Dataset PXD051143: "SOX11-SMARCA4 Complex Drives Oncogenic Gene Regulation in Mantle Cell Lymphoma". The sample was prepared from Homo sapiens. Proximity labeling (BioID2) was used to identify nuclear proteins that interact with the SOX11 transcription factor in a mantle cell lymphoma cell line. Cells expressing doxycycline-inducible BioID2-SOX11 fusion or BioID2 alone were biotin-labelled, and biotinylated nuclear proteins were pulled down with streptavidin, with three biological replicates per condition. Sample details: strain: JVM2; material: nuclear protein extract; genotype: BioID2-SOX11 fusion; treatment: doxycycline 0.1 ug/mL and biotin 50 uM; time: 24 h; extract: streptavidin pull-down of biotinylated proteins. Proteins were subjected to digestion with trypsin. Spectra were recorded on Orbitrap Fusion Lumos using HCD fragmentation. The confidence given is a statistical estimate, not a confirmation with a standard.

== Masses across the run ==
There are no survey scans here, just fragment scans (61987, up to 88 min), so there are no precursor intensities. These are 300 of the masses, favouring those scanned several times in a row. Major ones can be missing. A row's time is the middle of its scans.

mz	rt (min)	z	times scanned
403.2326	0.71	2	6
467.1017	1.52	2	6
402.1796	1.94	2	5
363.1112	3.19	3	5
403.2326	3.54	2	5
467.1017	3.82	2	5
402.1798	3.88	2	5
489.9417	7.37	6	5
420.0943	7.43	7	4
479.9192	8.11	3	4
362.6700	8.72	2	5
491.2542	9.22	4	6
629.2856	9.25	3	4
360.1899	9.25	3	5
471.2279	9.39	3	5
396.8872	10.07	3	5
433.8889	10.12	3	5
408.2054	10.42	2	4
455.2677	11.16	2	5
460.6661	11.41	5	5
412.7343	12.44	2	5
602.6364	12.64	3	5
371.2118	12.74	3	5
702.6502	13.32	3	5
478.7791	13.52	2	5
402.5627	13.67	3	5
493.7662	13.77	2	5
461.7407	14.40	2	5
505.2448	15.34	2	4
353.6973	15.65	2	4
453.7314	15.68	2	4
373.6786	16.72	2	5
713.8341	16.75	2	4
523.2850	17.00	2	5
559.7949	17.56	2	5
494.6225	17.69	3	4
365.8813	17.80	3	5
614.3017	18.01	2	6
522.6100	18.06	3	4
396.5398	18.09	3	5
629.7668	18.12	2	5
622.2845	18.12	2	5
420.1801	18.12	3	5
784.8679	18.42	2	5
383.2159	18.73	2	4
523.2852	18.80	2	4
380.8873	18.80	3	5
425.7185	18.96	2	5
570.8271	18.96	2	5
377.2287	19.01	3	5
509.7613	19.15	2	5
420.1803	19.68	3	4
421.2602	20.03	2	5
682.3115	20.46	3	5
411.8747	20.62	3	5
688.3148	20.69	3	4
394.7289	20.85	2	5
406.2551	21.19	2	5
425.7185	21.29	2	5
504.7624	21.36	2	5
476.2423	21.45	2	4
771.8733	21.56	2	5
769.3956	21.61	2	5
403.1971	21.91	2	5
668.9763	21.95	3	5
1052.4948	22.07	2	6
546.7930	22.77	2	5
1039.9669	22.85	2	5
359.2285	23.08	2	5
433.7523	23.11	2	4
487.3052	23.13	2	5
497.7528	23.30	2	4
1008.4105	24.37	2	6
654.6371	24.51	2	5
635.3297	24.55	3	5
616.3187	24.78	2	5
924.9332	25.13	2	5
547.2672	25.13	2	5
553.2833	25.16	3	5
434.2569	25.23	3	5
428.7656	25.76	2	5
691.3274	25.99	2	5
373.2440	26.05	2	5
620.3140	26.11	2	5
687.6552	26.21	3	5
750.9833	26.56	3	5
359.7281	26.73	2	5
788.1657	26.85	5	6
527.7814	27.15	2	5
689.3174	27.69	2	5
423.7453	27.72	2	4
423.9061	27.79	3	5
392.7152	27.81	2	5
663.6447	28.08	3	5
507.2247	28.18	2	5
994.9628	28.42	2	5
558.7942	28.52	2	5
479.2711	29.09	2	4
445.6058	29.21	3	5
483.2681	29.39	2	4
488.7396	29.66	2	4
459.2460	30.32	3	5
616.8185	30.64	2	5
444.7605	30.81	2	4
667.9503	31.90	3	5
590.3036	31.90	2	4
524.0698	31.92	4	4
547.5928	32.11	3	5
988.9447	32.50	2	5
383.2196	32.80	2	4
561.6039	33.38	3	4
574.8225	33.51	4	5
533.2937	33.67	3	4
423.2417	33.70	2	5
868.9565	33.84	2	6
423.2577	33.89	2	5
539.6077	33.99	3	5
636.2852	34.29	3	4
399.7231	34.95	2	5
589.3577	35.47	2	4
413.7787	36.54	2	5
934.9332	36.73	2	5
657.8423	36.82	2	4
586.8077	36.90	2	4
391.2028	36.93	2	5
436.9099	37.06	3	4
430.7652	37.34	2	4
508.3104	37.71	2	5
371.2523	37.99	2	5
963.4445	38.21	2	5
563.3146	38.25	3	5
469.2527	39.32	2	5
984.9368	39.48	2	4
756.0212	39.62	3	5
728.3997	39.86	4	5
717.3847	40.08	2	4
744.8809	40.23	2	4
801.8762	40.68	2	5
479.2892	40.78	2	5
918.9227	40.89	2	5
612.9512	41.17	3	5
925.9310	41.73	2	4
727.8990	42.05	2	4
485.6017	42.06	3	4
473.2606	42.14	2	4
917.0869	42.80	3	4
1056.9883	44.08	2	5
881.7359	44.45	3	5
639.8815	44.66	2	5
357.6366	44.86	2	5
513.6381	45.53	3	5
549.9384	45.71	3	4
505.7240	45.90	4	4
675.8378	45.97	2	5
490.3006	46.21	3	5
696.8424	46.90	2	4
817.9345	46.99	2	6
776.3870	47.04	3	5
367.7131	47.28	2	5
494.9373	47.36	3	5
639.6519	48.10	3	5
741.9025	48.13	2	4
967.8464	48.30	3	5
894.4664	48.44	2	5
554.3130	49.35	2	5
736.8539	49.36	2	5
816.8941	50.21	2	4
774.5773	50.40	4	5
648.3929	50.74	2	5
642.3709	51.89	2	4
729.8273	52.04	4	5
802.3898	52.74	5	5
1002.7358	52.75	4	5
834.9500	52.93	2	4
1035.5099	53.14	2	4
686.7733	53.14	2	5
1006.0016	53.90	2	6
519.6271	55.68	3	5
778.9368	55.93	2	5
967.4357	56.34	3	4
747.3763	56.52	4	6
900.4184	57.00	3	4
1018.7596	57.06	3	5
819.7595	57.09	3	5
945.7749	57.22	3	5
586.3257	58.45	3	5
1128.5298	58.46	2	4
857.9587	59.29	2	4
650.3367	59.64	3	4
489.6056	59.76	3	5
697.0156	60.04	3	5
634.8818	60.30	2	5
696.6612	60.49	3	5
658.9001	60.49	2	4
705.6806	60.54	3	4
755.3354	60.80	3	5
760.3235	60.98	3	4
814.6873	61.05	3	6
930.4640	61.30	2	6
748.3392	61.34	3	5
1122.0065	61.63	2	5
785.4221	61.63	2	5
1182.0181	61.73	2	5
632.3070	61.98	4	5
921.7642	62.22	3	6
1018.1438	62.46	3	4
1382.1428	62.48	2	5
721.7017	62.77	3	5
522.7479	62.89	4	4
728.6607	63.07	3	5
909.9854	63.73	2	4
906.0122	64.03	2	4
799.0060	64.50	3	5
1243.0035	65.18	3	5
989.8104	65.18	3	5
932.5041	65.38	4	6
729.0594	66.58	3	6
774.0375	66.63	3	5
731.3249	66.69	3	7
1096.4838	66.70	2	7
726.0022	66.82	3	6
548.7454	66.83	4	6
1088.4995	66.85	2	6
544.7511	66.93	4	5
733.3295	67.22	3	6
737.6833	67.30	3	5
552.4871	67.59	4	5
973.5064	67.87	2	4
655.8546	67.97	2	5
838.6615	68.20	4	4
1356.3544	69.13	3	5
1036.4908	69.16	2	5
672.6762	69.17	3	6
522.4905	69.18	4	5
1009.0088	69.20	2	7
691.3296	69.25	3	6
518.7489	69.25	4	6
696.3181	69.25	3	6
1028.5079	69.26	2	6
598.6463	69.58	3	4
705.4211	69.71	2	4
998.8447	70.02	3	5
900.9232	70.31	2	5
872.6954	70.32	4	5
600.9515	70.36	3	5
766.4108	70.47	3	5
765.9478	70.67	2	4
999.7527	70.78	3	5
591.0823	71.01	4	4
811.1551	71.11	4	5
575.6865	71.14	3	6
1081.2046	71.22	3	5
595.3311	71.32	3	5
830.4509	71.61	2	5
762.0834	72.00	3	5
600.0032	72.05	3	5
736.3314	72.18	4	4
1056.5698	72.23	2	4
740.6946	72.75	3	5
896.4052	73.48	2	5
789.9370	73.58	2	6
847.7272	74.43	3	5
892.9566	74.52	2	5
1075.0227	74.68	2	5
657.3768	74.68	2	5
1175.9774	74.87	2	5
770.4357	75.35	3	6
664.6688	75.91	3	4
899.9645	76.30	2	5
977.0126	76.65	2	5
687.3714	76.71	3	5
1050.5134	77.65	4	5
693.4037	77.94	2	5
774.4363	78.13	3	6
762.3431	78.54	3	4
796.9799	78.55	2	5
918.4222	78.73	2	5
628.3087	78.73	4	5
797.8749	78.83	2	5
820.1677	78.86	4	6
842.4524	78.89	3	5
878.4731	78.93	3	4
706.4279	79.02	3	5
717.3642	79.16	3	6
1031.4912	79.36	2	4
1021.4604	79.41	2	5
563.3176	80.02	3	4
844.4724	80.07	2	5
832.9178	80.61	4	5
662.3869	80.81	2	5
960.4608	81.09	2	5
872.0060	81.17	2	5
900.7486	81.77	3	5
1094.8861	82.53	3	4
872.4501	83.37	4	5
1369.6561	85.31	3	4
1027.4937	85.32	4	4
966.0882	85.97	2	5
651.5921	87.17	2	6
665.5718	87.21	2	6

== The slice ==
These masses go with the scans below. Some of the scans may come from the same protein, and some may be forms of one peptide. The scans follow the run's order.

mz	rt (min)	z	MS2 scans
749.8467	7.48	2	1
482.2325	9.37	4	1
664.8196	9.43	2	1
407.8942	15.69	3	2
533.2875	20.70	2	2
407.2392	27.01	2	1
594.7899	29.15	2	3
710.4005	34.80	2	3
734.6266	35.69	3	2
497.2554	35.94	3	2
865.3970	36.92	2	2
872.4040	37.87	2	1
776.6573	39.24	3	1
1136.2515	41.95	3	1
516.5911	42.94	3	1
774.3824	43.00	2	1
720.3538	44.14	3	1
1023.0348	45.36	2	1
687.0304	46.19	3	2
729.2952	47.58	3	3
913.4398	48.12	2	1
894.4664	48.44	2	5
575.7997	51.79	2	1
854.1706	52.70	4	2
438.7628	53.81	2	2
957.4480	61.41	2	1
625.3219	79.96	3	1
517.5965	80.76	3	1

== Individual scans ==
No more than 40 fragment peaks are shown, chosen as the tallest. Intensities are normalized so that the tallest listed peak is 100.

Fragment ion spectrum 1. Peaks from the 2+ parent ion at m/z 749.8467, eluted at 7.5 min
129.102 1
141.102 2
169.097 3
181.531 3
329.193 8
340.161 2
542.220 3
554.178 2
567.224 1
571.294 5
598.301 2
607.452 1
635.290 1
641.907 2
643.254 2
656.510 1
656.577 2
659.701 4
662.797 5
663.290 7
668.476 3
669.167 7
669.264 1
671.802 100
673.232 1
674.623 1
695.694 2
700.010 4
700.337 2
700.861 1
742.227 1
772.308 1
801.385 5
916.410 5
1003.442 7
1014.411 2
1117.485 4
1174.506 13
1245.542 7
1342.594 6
Ranked matches:
1. GVPAGNSDTEGGQPGR (0.99)
Source protein: Apoptotic chromatin condensation inducer in the nucleus (ACIN1, Q9UKV3)
Ion assignments: 129.102 a2, 141.102 internal PA-CO, 169.097 internal PA, 329.193 y3, 340.161 internal PAGN, 542.220 internal PAGNSD, 571.294 y6, 662.797 y14-H2O^2, 663.290 y14-NH3^2, 671.802 y14^2, 700.337 y7, 801.385 y8, 916.410 y9, 1003.442 y10, 1117.485 y11, 1174.506 y12, 1245.542 y13, 1342.594 y14

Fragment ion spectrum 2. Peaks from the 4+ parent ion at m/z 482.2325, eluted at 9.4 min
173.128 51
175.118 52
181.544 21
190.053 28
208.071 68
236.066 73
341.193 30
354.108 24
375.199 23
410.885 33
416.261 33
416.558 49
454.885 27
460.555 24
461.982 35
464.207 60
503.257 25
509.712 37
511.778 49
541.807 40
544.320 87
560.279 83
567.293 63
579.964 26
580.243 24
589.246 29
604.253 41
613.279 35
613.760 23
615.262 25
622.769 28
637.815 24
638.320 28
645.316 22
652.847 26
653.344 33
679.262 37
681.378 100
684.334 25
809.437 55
Ranked matches:
1. [+42.0106]-M[+15.9949]HHGTGPQNVQHQLQR (0.99)
Source protein: E1A-binding protein p400 (EP400, Q96L91)
Ion assignments: 175.118 y1, 190.053 b1, 341.193 y5^2, 416.261 y3, 416.558 y10^3, 509.712 b9^2, 511.778 y8^2, 544.320 y4, 567.293 y9-NH3^2, 615.262 b6-CH4SO, 652.847 y11^2, 653.344 y11^2 M+1, 679.262 b6, 681.378 y5, 809.437 y6

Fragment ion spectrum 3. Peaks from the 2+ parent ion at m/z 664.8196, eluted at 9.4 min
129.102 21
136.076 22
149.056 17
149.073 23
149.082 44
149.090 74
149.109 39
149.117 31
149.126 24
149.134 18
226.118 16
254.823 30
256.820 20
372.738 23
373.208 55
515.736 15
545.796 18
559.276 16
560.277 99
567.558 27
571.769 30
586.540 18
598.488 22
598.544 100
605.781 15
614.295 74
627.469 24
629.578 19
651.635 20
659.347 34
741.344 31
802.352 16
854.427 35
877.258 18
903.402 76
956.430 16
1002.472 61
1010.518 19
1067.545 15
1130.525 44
Ranked matches:
1. TPQVTNEGEPEK (0.99)
Source protein: Nuclear body protein SP140 (SP140, Q13342)
Ion assignments: 129.102 y1-H2O, 373.208 y3, 559.276 y5, 605.781 y11-NH3^2, 614.295 y11^2, 802.352 y7, 903.402 y8, 956.430 b9, 1002.472 y9, 1130.525 y10

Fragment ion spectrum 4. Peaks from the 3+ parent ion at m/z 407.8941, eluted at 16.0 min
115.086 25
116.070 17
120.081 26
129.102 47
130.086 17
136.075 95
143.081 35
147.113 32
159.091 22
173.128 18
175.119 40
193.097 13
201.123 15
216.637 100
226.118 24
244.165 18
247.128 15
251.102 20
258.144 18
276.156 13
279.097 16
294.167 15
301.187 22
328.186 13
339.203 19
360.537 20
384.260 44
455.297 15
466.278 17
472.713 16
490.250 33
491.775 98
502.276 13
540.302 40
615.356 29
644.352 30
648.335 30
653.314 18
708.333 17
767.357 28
Ranked matches:
1. AAPPQIPDTRR (0.99)
Source protein: Chromatin modification-related protein MEAF6 (MEAF6, Q9HAF1)
Ion assignments: 115.086 a2, 143.081 b2, 175.119 y1, 216.637 y3^2, 328.186 y8^3, 339.203 internal PQI, 360.537 y9^3, 491.775 y8^2, 540.302 y9^2, 644.352 y5, 648.335 internal PPQIPD

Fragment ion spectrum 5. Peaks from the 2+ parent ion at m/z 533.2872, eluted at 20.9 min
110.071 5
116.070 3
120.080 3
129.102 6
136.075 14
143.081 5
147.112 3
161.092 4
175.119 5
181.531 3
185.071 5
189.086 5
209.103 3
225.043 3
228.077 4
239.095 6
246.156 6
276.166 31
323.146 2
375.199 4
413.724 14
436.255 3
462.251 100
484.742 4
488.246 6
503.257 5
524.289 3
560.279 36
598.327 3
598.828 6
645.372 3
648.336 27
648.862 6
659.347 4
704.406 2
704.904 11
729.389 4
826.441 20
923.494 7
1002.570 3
Compared with scan 4, the neutral mass is about 156.10 Da lighter. Recurring here: scan 4's b2 and y1. Moved by the same mass, divided by the ion's charge: scan 4's y5 to 488.246 (y4 here), y8^2 to 413.724 (y7^2 here), y9^2 to 462.251 (y8^2 here).
Ranked matches:
1. AAPPQIPDTR (0.99)
Source protein: Chromatin modification-related protein MEAF6 (MEAF6, Q9HAF1)
Ion assignments: 143.081 b2, 175.119 y1, 276.166 y2, 413.724 y7^2, 436.255 internal PPQI, 462.251 y8^2, 488.246 y4, 648.336 internal PPQIPD, 729.389 y6, 826.441 y7, 923.494 y8

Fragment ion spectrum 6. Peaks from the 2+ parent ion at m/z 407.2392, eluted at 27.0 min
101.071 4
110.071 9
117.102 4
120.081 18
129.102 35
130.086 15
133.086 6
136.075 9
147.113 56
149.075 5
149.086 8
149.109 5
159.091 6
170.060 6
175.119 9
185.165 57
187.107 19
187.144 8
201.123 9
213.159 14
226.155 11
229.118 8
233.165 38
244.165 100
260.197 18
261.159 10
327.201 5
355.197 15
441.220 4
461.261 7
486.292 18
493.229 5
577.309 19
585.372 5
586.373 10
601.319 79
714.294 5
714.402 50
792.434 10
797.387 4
Ranked matches:
1. VLDLEPK (0.99)
Source protein: Coilin (COIL, P38432)
Ion assignments: 129.102 y1-H2O, 130.086 y1-NH3, 147.113 y1, 185.165 a2, 201.123 internal LD-CO, 213.159 b2, 226.155 y2-H2O, 229.118 internal LD, 244.165 y2, 355.197 y3-H2O, 486.292 y4, 601.319 y5, 714.402 y6

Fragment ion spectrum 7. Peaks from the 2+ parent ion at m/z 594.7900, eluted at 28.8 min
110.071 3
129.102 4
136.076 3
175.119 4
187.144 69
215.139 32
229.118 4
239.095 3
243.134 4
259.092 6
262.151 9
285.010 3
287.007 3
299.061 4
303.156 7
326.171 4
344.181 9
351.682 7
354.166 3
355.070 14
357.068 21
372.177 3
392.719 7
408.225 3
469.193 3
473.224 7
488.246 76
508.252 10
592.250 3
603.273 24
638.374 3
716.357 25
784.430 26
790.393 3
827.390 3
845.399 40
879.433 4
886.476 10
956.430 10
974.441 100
Ranked matches:
1. TLEELDPESR (0.99)
Source protein: Large ribosomal subunit protein mL54 (MRPL54, Q6P161)
Ion assignments: 175.119 y1, 187.144 a2, 215.139 b2, 229.118 internal LD, 243.134 internal LE, 259.092 internal EE, 262.151 y2, 326.171 b3-H2O, 344.181 b3, 354.166 internal LEE-H2O, 372.177 internal LEE, 473.224 b4, 488.246 y4, 603.273 y5, 716.357 y6, 827.390 y7-H2O, 845.399 y7, 956.430 y8-H2O, 974.441 y8

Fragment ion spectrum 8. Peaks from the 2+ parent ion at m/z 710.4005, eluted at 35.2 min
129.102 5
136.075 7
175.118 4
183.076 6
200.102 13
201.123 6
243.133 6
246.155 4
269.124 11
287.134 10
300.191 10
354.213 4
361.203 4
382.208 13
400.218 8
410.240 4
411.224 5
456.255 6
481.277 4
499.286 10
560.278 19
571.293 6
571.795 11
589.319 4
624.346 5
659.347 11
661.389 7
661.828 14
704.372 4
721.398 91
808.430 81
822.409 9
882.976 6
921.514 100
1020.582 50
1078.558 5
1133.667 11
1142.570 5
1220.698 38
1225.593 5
Ranked matches:
1. AQSLVISPPAPSPR (0.99)
Source protein: Proliferation marker protein Ki-67 (MKI67, P46013)
Ion assignments: 175.118 y1, 183.076 b2-NH3, 200.102 b2, 201.123 internal SL, 269.124 b3-H2O, 287.134 b3, 300.191 internal SLV, 361.203 y7^2, 382.208 b4-H2O, 400.218 b4, 456.255 y4, 481.277 b5-H2O, 499.286 b5, 624.346 y6, 704.372 y7-NH3, 721.398 y7, 808.430 y8, 921.514 y9, 1020.582 y10, 1133.667 y11, 1220.698 y12

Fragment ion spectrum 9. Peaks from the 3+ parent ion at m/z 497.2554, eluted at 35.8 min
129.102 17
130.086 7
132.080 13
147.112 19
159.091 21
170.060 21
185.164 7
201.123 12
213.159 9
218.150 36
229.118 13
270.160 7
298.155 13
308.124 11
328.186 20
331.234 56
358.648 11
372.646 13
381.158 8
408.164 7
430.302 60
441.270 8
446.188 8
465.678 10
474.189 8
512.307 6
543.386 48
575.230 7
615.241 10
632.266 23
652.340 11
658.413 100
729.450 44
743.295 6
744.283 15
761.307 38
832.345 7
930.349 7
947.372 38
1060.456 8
Ranked matches:
1. WKDSDEADLVLAK (0.99)
Source protein: Chromobox protein homolog 3 (CBX3, Q13185)
Ion assignments: 129.102 y1-H2O, 130.086 y1-NH3, 147.112 y1, 159.091 immonium W, 185.164 internal LV-CO, 201.123 y2-NH3, 213.159 internal LV, 218.150 y2, 229.118 internal DL, 298.155 b2-NH3, 308.124 b5-NH3^2, 328.186 internal DLV, 331.234 y3, 372.646 b6-NH3^2, 381.158 b6^2, 408.164 b7-NH3^2, 430.302 y4, 441.270 internal DLVL, 446.188 internal KDSD, 465.678 b8-NH3^2, 474.189 b8^2, 543.386 y5, 615.241 b5-NH3, 632.266 b5, 652.340 y12^2, 658.413 y6, 729.450 y7, 743.295 b6-H2O, 744.283 b6-NH3, 761.307 b6, 832.345 b7, 930.349 b8-NH3, 947.372 b8, 1060.456 b9

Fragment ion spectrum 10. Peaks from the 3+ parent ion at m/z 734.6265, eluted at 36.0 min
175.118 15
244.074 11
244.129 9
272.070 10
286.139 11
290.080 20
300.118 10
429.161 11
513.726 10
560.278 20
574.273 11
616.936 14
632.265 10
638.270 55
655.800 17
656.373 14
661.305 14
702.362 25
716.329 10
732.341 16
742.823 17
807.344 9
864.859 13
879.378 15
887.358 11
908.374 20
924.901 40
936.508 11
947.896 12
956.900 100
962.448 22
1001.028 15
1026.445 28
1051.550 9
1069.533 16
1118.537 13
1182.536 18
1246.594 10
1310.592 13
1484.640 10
Ranked matches:
1. EC[+57.0215]PSDEC[+71.0371]GAGVFM[+15.9949]ASHFDR (0.90)
Source protein: Ubiquitin-ribosomal protein eS31 fusion protein (RPS27A, P62979)
Ion assignments: 175.118 y1, 272.070 b2-H2O, 290.080 b2, 300.118 internal PSD, 429.161 internal PSDE, 513.726 y8^2, 574.273 y4, 638.270 y17^3, 655.800 y12^2, 661.305 y5, 732.341 y6, 742.823 y13^2, 807.344 y14^2, 864.859 y15^2, 879.378 y7, 908.374 y16^2, 924.901 y17-CH4SO^2, 947.896 y17-H2O^2, 956.900 y17^2, 962.448 y8-CH4SO, 1026.445 y8, 1118.537 y10-CH4SO, 1182.536 y10, 1246.594 y12-CH4SO, 1310.592 y12, 1484.640 y13

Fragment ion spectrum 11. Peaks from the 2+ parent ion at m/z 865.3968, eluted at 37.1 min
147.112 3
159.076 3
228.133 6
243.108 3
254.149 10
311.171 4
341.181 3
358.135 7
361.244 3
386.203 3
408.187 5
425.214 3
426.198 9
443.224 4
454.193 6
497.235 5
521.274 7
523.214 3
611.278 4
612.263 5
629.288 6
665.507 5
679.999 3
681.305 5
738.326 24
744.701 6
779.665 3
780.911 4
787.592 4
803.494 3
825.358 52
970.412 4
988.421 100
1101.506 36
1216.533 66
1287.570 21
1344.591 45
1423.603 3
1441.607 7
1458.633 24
Ranked matches:
1. ASLNGADIYSGC[+57.0215]C[+57.0215]TLK (0.99)
Source protein: Heterogeneous nuclear ribonucleoprotein L (HNRNPL, P14866)
Ion assignments: 147.112 y1, 159.076 b2, 228.133 internal LN, 243.108 internal NGA, 254.149 b3-H2O, 358.135 internal NGAD, 361.244 y3, 386.203 b4, 425.214 b5-H2O, 426.198 b5-NH3, 443.224 b5, 497.235 b6-NH3, 521.274 y4, 611.278 b7-H2O, 612.263 b7-NH3, 629.288 b7, 681.305 y5, 738.326 y6, 825.358 y7, 970.412 y8-H2O, 988.421 y8, 1101.506 y9, 1216.533 y10, 1287.570 y11, 1344.591 y12, 1441.607 y13-NH3, 1458.633 y13

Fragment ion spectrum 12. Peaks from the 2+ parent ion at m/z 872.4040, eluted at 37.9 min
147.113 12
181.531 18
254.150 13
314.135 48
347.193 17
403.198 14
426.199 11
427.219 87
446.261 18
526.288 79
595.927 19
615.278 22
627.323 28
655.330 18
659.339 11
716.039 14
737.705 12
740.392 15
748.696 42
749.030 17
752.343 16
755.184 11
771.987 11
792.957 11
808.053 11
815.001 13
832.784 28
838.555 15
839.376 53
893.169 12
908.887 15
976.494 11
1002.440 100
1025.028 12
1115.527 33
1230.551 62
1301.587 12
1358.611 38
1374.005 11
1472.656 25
Against scan 11, the neutral mass is about 14.01 Da heavier. Shared peaks include scan 11's y1. Shifted by that mass: that scan's y6 to 752.343, y7 to 839.376, y8 to 1002.440, y9 to 1115.527, y10 to 1230.551.
Ranked matches:
1. ASLNGADIYSGC[+57.0215]C[+71.0371]TLK (0.70)
Source protein: Heterogeneous nuclear ribonucleoprotein L (HNRNPL, P14866), if the peptide is right
Ion assignments: 147.113 y1, 254.150 b3-H2O, 426.199 b5-NH3, 752.343 y6, 839.376 y7, 1002.440 y8, 1115.527 y9, 1230.551 y10, 1301.587 y11, 1358.611 y12, 1472.656 y13

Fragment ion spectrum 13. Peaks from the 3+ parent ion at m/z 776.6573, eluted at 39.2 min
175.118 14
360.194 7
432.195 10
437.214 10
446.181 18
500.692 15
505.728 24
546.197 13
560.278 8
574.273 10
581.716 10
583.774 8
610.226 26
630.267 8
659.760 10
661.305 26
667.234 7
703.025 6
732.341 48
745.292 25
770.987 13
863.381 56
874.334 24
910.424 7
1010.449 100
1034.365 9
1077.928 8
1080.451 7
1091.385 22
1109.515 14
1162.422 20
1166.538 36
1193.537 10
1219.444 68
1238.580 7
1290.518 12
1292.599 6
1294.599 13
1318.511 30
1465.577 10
Compared with scan 10, this peptide measures about 126.09 Da heavier. Shared peaks include that scan's y1, y4, y5 and y6.
Ranked matches:
1. REC[+57.0215]PSDEC[+57.0215]GAGVFMASHFDR (0.99)
Source protein: Ubiquitin-ribosomal protein eS31 fusion protein (RPS27A, P62979)
Ion assignments: 175.118 y1, 432.195 y7^2, 437.214 y3, 446.181 b3, 505.728 y8^2, 546.197 b9^2, 574.273 y4, 581.716 b10^2, 583.774 y10^2, 610.226 b11^2, 630.267 b5, 659.760 b12^2, 661.305 y5, 732.341 y6, 745.292 b6, 770.987 p-NH3^3, 863.381 y7, 874.334 b7, 1010.449 y8, 1034.365 b8, 1091.385 b9, 1109.515 y9, 1162.422 b10, 1166.538 y10, 1219.444 b11, 1290.518 a12, 1294.599 y12, 1318.511 b12, 1465.577 b13

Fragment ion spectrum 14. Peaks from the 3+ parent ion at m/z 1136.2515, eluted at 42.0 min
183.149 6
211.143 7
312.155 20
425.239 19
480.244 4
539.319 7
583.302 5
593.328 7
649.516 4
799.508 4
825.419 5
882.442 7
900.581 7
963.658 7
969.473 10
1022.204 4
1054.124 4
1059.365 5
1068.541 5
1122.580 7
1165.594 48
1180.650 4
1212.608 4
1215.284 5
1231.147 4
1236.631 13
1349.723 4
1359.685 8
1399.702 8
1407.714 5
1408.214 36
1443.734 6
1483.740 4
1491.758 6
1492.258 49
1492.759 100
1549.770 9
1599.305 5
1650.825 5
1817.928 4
Ranked matches:
1. LPVDPAPPC[+57.0215]PRPLPTSSTSSLAPVSGSGPGPSPAR (0.90)
Source protein: E1A-binding protein p400 (EP400, Q96L91)
Ion assignments: 183.149 a2, 211.143 b2, 312.155 internal PVD, 425.239 b4, 480.244 internal PVDPA, 583.302 y13^2, 593.328 b6, 825.419 y9, 882.442 y10, 969.473 y11, 1068.541 y12, 1165.594 y13, 1236.631 y14, 1349.723 y15, 1407.714 y29^2, 1491.758 y31^2

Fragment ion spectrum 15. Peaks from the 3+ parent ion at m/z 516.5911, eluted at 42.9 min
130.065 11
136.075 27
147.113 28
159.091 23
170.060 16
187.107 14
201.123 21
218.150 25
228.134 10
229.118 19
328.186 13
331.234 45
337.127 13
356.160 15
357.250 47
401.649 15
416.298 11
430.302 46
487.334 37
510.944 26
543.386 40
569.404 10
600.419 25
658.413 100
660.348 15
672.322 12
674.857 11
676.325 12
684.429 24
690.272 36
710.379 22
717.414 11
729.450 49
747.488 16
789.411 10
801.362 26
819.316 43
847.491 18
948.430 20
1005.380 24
Compared with scan 9, this peptide measures about 58.01 Da heavier. Recurring here: scan 9's y1, y2, y3, y4, y5, y6 and y7. Shifted by that mass: that scan's b5 to 690.272, b6 to 819.316, b8 to 1005.380.
Ranked matches:
1. WK[+58.0055]DSDEADLVLAK (0.75)
Source protein: Chromobox protein homolog 3 (CBX3, Q13185), if the peptide is right
Ion assignments: 147.113 y1, 159.091 immonium W, 201.123 y2-NH3, 218.150 y2, 229.118 internal DL, 328.186 internal DLV, 331.234 y3, 337.127 b5-NH3^2, 356.160 b2-NH3, 401.649 b6-NH3^2, 430.302 y4, 543.386 y5, 658.413 y6, 690.272 b5, 729.450 y7, 819.316 b6, 1005.380 b8

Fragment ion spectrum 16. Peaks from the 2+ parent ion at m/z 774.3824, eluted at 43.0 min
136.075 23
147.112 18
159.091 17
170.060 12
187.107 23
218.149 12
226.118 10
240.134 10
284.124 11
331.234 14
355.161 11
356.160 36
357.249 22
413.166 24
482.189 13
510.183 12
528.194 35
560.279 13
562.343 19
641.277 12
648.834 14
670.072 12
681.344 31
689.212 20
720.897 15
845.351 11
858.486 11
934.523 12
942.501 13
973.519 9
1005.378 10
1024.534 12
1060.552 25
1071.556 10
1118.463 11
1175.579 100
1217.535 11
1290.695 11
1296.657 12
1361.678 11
Against scan 9, this peptide measures about 58.01 Da heavier. Recurring here: that scan's y1, y2 and y3. Shifted by that mass, divided by the ion's charge: that scan's b8 to 1005.378, b9 to 1118.463, y12^2 to 681.344.
Ranked matches:
1. WK[+58.0055]DSDEADLVLAK (0.75)
Source protein: Chromobox protein homolog 3 (CBX3, Q13185), if the peptide is right
Ion assignments: 147.112 y1, 159.091 immonium W, 218.149 y2, 331.234 y3, 356.160 b2-NH3, 681.344 y12^2, 858.486 y8, 973.519 y9, 1005.378 b8, 1060.552 y10, 1118.463 b9, 1175.579 y11, 1217.535 b10, 1361.678 y12

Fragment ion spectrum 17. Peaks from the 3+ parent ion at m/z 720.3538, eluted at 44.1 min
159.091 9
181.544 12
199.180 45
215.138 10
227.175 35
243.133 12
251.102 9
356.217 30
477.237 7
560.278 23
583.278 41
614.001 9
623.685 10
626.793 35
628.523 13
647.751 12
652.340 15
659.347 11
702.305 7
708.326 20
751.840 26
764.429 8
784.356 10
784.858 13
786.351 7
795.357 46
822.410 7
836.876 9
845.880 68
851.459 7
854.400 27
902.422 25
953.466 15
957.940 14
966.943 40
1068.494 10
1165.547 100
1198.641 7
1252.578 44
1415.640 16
Ranked matches:
1. LLELTSSYSPDVSDYKEGR (0.99)
Source protein: Coilin (COIL, P38432)
Ion assignments: 199.180 a2, 215.138 internal LT, 227.175 b2, 243.133 internal LE, 251.102 internal SY, 356.217 b3, 477.237 y8^2, 583.278 y10^2, 626.793 y11^2, 652.340 y5, 708.326 y12^2, 751.840 y13^2, 786.351 y14-H2O^2, 795.357 y14^2, 836.876 y15-H2O^2, 845.880 y15^2, 854.400 y7, 902.422 y16^2, 953.466 y8, 957.940 y17-H2O^2, 966.943 y17^2, 1068.494 y9, 1165.547 y10, 1252.578 y11, 1415.640 y12

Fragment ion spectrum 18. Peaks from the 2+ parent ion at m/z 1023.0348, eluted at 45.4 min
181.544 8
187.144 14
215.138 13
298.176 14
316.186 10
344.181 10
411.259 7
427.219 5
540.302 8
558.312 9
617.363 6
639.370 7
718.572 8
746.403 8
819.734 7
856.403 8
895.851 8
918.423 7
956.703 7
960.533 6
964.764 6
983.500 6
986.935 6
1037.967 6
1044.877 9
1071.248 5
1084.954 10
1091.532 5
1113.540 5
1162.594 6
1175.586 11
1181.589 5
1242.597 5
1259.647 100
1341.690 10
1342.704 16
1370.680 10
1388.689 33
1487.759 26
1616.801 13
Ranked matches:
1. TITLEVEPSDTIENVK[+58.0055]AK (0.70)
Source protein: Ubiquitin-ribosomal protein eS31 fusion protein (RPS27A, P62979) (or a close relative), if the peptide is right
Ion assignments: 187.144 a2, 215.138 b2, 298.176 b3-H2O, 316.186 b3, 344.181 internal TLE, 411.259 b4-H2O, 540.302 b5-H2O, 558.312 b5, 617.363 y5, 639.370 b6-H2O, 746.403 y6, 960.533 y8, 1162.594 y10, 1259.647 y11, 1370.680 y12-H2O, 1388.689 y12, 1487.759 y13, 1616.801 y14

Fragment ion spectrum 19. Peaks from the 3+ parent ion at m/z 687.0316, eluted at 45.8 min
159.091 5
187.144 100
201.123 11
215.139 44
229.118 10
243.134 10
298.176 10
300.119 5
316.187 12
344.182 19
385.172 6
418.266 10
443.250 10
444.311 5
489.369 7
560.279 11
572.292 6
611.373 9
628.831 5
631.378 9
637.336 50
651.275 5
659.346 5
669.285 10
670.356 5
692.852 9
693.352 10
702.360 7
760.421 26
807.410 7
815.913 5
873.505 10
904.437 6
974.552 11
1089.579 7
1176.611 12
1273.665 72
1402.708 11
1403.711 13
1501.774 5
Ranked matches:
1. TITLEVEPSDTIENVK[+72.0211]AK (0.50)
Source protein: Ubiquitin-ribosomal protein eS31 fusion protein (RPS27A, P62979) (or a close relative), if the peptide is right
Ion assignments: 187.144 a2, 201.123 y2-NH3, 215.139 b2, 229.118 internal EV, 243.134 internal LE, 298.176 b3-H2O, 300.119 internal PSD, 316.187 b3, 344.182 internal TLE, 418.266 y3, 443.250 internal TLEV, 631.378 y5, 637.336 y11^2, 692.852 y12-H2O^2, 693.352 y12-H2O^2 M+1, 760.421 y6, 815.913 y14^2, 873.505 y7, 974.552 y8, 1089.579 y9, 1176.611 y10, 1273.665 y11, 1402.708 y12, 1403.711 y12 M+1, 1501.774 y13

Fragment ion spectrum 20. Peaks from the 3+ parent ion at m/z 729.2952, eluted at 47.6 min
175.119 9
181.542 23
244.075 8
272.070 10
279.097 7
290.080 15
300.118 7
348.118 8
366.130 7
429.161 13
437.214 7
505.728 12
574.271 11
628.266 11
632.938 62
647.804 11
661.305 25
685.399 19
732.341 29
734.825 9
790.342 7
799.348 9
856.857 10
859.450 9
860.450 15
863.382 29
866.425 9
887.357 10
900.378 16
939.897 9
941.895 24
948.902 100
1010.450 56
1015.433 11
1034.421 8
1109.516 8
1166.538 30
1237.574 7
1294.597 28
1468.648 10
Relative to scan 10, this peptide measures about 15.99 Da lighter. Recurring here: scan 10's b2, y1, y4, y5 and y6. Moved by the same mass, divided by the ion's charge: scan 10's y7 to 863.382, y8 to 1010.450, y8^2 to 505.728, y10 to 1166.538, y12 to 1294.597.
Ranked matches:
1. EC[+57.0215]PSDEC[+71.0371]GAGVFMASHFDR (0.90)
Source protein: Ubiquitin-ribosomal protein eS31 fusion protein (RPS27A, P62979)
Ion assignments: 175.119 y1, 272.070 b2-H2O, 290.080 b2, 300.118 internal PSD, 429.161 internal PSDE, 437.214 y3, 505.728 y8^2, 574.271 y4, 632.938 y17^3, 647.804 y12^2, 661.305 y5, 732.341 y6, 734.825 y13^2, 790.342 y14-H2O^2, 799.348 y14^2, 856.857 y15^2, 863.382 y7, 900.378 y16^2, 939.897 y17-H2O^2, 948.902 y17^2, 1010.450 y8, 1109.516 y9, 1166.538 y10, 1237.574 y11, 1294.597 y12, 1468.648 y13

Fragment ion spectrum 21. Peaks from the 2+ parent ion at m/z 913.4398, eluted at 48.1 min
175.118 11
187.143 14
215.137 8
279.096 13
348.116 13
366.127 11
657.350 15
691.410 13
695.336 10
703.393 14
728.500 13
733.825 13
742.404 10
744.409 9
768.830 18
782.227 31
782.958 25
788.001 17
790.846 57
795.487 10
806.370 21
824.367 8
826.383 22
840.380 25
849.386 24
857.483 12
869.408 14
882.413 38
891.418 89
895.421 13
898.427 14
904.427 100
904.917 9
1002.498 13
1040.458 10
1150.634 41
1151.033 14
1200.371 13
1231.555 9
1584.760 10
Ranked matches:
1. TITLEVEPSDTIENVK with a calcium ion in place of two protons (+37.947 Da) (unlocalised) (0.40)
Source protein: Ubiquitin-ribosomal protein eS31 fusion protein (RPS27A, P62979) (or a close relative), if the peptide is right
Ion assignments: 187.143 a2, 215.137 b2, 703.393 y6, 806.370 y14^2, 824.367 b7, 904.427 p-H2O^2, 904.917 p-NH3^2, 1002.498 y9

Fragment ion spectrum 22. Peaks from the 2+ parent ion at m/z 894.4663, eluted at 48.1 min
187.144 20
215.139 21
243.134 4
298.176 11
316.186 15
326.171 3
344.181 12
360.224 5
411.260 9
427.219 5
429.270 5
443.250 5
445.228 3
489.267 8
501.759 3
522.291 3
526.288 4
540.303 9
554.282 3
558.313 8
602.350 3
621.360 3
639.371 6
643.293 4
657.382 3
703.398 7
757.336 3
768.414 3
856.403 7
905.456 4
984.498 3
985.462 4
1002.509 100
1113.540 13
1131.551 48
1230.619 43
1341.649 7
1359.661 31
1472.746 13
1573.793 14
Ranked matches:
1. TITLEVEPSDTIENVK (0.99)
Source protein: Ubiquitin-ribosomal protein eS31 fusion protein (RPS27A, P62979) (or a close relative)
Ion assignments: 187.144 a2, 215.139 b2, 243.134 internal LE, 298.176 b3-H2O, 316.186 b3, 326.171 internal VEP, 344.181 internal TLE, 360.224 y3, 411.260 b4-H2O, 429.270 b4, 443.250 internal TLEV, 489.267 y4, 501.759 y9^2, 540.303 b5-H2O, 558.313 b5, 602.350 y5, 639.371 b6-H2O, 643.293 internal PSDTIE, 657.382 b6, 703.398 y6, 768.414 b7-H2O, 905.456 y8, 984.498 y9-H2O, 1002.509 y9, 1113.540 y10-H2O, 1131.551 y10, 1230.619 y11, 1341.649 y12-H2O, 1359.661 y12, 1472.746 y13, 1573.793 y14

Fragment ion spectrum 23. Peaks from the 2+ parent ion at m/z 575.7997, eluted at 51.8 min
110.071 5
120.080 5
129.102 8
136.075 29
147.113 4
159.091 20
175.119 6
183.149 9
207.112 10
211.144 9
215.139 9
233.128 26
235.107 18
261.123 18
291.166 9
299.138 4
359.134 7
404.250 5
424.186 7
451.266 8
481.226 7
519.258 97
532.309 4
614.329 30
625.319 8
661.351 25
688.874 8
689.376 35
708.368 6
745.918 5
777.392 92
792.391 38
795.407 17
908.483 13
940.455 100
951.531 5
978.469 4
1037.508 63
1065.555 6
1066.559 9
Ranked matches:
1. IPYYYYIR (0.99)
Source protein: Nuclear body protein SP140 (SP140, Q13342) (or a close relative)
Ion assignments: 136.075 immonium Y, 175.119 y1, 183.149 a2, 211.144 b2, 233.128 internal PY-CO, 261.123 internal PY, 424.186 internal PYY, 451.266 y3, 519.258 y7^2, 614.329 y4, 777.392 y5, 940.455 y6, 1037.508 y7

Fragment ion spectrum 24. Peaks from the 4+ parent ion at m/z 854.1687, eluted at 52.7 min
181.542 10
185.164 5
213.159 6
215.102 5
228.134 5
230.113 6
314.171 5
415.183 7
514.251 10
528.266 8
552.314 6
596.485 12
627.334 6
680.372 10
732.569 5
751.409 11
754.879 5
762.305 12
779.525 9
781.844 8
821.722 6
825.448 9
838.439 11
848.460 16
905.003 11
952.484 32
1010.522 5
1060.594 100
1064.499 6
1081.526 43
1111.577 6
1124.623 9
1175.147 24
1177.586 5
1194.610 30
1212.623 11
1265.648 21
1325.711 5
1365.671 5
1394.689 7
Ranked matches:
1. GAVTSEALKDPDVC[+57.0215]TDPVQLTTYAM[+57.0215]GVNIYK (0.35)
Source protein: Large ribosomal subunit protein mL54 (MRPL54, Q6P161), if the peptide is right
Ion assignments: 228.134 b3, 952.484 y8, 1265.648 b13-H2O

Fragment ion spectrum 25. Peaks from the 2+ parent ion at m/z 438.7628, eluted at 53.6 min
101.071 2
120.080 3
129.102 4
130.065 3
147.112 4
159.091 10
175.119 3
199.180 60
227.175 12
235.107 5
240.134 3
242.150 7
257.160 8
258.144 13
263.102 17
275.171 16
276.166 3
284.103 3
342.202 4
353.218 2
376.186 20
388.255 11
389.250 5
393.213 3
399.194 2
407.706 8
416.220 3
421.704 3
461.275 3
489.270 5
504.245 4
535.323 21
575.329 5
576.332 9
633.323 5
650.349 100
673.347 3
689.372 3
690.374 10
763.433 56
Ranked matches:
1. LLDFLQK (0.99)
Source protein: Transcription factor SPT20 homolog (SUPT20H, Q8NEM7)
Ion assignments: 101.071 immonium Q, 120.080 immonium F, 129.102 y1-H2O, 147.112 y1, 199.180 a2, 227.175 b2, 235.107 internal DF-CO, 242.150 internal LQ, 257.160 y2-H2O, 258.144 y2-NH3, 263.102 internal DF, 275.171 y2, 342.202 b3, 376.186 internal LDF, 388.255 y3, 461.275 a4, 489.270 b4, 504.245 internal DFLQ, 535.323 y4, 633.323 y5-NH3, 650.349 y5, 763.433 y6

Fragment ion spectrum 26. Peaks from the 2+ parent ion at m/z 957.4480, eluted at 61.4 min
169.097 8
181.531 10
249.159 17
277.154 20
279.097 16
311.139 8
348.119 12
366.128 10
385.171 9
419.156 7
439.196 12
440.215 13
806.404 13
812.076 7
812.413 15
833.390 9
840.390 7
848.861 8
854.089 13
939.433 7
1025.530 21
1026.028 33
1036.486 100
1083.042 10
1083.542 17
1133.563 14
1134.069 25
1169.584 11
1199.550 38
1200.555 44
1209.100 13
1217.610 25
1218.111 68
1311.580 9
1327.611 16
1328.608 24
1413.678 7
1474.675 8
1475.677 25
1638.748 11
Ranked matches:
1. LYYFQYPC[+71.0371]YQEGLR (0.35)
Source protein: DNA dC->dU-editing enzyme APOBEC-3C (APOBEC3C, Q9NRW3), if the peptide is right
Ion assignments: 249.159 a2, 277.154 b2, 439.196 internal YFQ, 440.215 b3, 939.433 y7, 1036.486 y8, 1199.550 y9, 1200.555 y9 M+1, 1327.611 y10, 1328.608 y10 M+1, 1474.675 y11

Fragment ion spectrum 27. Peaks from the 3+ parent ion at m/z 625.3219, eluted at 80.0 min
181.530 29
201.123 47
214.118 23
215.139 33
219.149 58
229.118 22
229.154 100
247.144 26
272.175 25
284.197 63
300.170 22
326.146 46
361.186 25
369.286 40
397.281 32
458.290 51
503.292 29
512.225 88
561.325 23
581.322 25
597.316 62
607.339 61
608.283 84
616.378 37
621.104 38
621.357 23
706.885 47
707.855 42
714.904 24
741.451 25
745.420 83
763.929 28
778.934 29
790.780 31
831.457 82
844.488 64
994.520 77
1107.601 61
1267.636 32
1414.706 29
Ranked matches:
1. VFNVFC[+57.0215]LYGNVEK[+58.0055]VK (0.65)
2. VFNVFC[+57.0215]LYGNVEKVK[+58.0055] (0.05)
Localization is not certain.
Source protein: Heterogeneous nuclear ribonucleoprotein L (HNRNPL, P14866), if the peptide is right
Ion assignments, taking the likeliest candidate: 219.149 a2, 229.154 y2-NH3, 247.144 b2, 361.186 b3, 561.325 y4, 707.855 y11^2, 831.457 y7, 994.520 y8, 1107.601 y9, 1267.636 y10, 1414.706 y11

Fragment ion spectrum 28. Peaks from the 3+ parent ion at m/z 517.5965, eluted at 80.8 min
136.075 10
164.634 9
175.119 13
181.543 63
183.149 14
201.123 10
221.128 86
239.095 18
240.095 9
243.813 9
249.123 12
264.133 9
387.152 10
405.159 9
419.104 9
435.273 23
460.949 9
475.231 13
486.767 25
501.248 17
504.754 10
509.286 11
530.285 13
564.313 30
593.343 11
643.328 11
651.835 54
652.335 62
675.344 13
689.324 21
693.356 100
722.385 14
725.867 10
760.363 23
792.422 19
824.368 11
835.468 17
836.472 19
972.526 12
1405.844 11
Ranked matches:
1. TFGWSHLEALFSR (0.99)
Source protein: Nuclear body protein SP140 (SP140, Q13342)
Ion assignments: 175.119 y1, 221.128 a2, 249.123 b2, 486.767 y8^2, 530.285 y9^2, 593.343 y5, 651.835 y11^2, 652.335 y11^2 M+1, 722.385 y6, 835.468 y7, 972.526 y8

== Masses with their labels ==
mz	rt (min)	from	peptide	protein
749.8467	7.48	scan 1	GVPAGNSDTEGGQPGR	ACIN1
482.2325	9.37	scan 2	[+42.0106]-M[+15.9949]HHGTGPQNVQHQLQR	EP400
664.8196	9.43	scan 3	TPQVTNEGEPEK	SP140
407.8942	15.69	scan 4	AAPPQIPDTRR	MEAF6
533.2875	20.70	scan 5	AAPPQIPDTR	MEAF6
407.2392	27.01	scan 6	VLDLEPK	COIL
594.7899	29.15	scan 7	TLEELDPESR	MRPL54
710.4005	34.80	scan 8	AQSLVISPPAPSPR	MKI67
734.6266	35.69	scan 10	EC[+57.0215]PSDEC[+71.0371]GAGVFM[+15.9949]ASHFDR	RPS27A
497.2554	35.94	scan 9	WKDSDEADLVLAK	CBX3
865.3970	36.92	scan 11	ASLNGADIYSGC[+57.0215]C[+57.0215]TLK	HNRNPL
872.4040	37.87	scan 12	ASLNGADIYSGC[+57.0215]C[+71.0371]TLK (uncertain)	HNRNPL, if the peptide is right
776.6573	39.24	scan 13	REC[+57.0215]PSDEC[+57.0215]GAGVFMASHFDR	RPS27A
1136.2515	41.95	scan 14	LPVDPAPPC[+57.0215]PRPLPTSSTSSLAPVSGSGPGPSPAR	EP400
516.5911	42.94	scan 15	WK[+58.0055]DSDEADLVLAK (uncertain)	CBX3, if the peptide is right
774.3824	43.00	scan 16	WK[+58.0055]DSDEADLVLAK (uncertain)	CBX3, if the peptide is right
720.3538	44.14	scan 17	LLELTSSYSPDVSDYKEGR	COIL
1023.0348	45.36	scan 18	TITLEVEPSDTIENVK[+58.0055]AK (uncertain)	RPS27A (or a close relative), if the peptide is right
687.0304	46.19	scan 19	TITLEVEPSDTIENVK[+72.0211]AK (uncertain)	RPS27A (or a close relative), if the peptide is right
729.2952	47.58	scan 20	EC[+57.0215]PSDEC[+71.0371]GAGVFMASHFDR	RPS27A
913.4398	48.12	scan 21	TITLEVEPSDTIENVK with a calcium ion in place of two protons (+37.947 Da) (unlocalised) (only a guess)	RPS27A (or a close relative), if the peptide is right
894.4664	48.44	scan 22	TITLEVEPSDTIENVK	RPS27A (or a close relative)
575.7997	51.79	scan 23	IPYYYYIR	SP140 (or a close relative)
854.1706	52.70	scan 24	GAVTSEALKDPDVC[+57.0215]TDPVQLTTYAM[+57.0215]GVNIYK (only a guess)	MRPL54, if the peptide is right
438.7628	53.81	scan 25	LLDFLQK	SUPT20H
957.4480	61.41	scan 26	LYYFQYPC[+71.0371]YQEGLR (only a guess)	APOBEC3C, if the peptide is right
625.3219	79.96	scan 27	VFNVFC[+57.0215]LYGNVEK[+58.0055]VK (uncertain)	HNRNPL, if the peptide is right
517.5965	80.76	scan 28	TFGWSHLEALFSR	SP140

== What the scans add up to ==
- Scans 2 and 14: 2 peptides of E1A-binding protein p400 (EP400, Q96L91). These scans cover residues 1-16 and 686-720 of its 3159 residues.
- Scans 3, 23 and 28: 3 peptides of Nuclear body protein SP140 (SP140, Q13342). These scans cover residues 105-117, 304-315 and 782-789 of its 867 residues. 1 of the peptides could also come from a close relative.
- Scans 4 and 5: 2 peptides of Chromatin modification-related protein MEAF6 (MEAF6, Q9HAF1). These scans cover residues 7-17 of its 191 residues.
- Scans 6 and 17: 2 peptides of Coilin (COIL, P38432). These scans cover residues 145-151 and 481-499 of its 576 residues.
- Scans 10, 13, 20 and 22: 3 peptides of Ubiquitin-ribosomal protein eS31 fusion protein (RPS27A, P62979). These scans cover residues 12-27 and 119-138 of its 156 residues. 1 of the peptides could also come from a close relative. Scans 18, 19 and 21 may belong here too.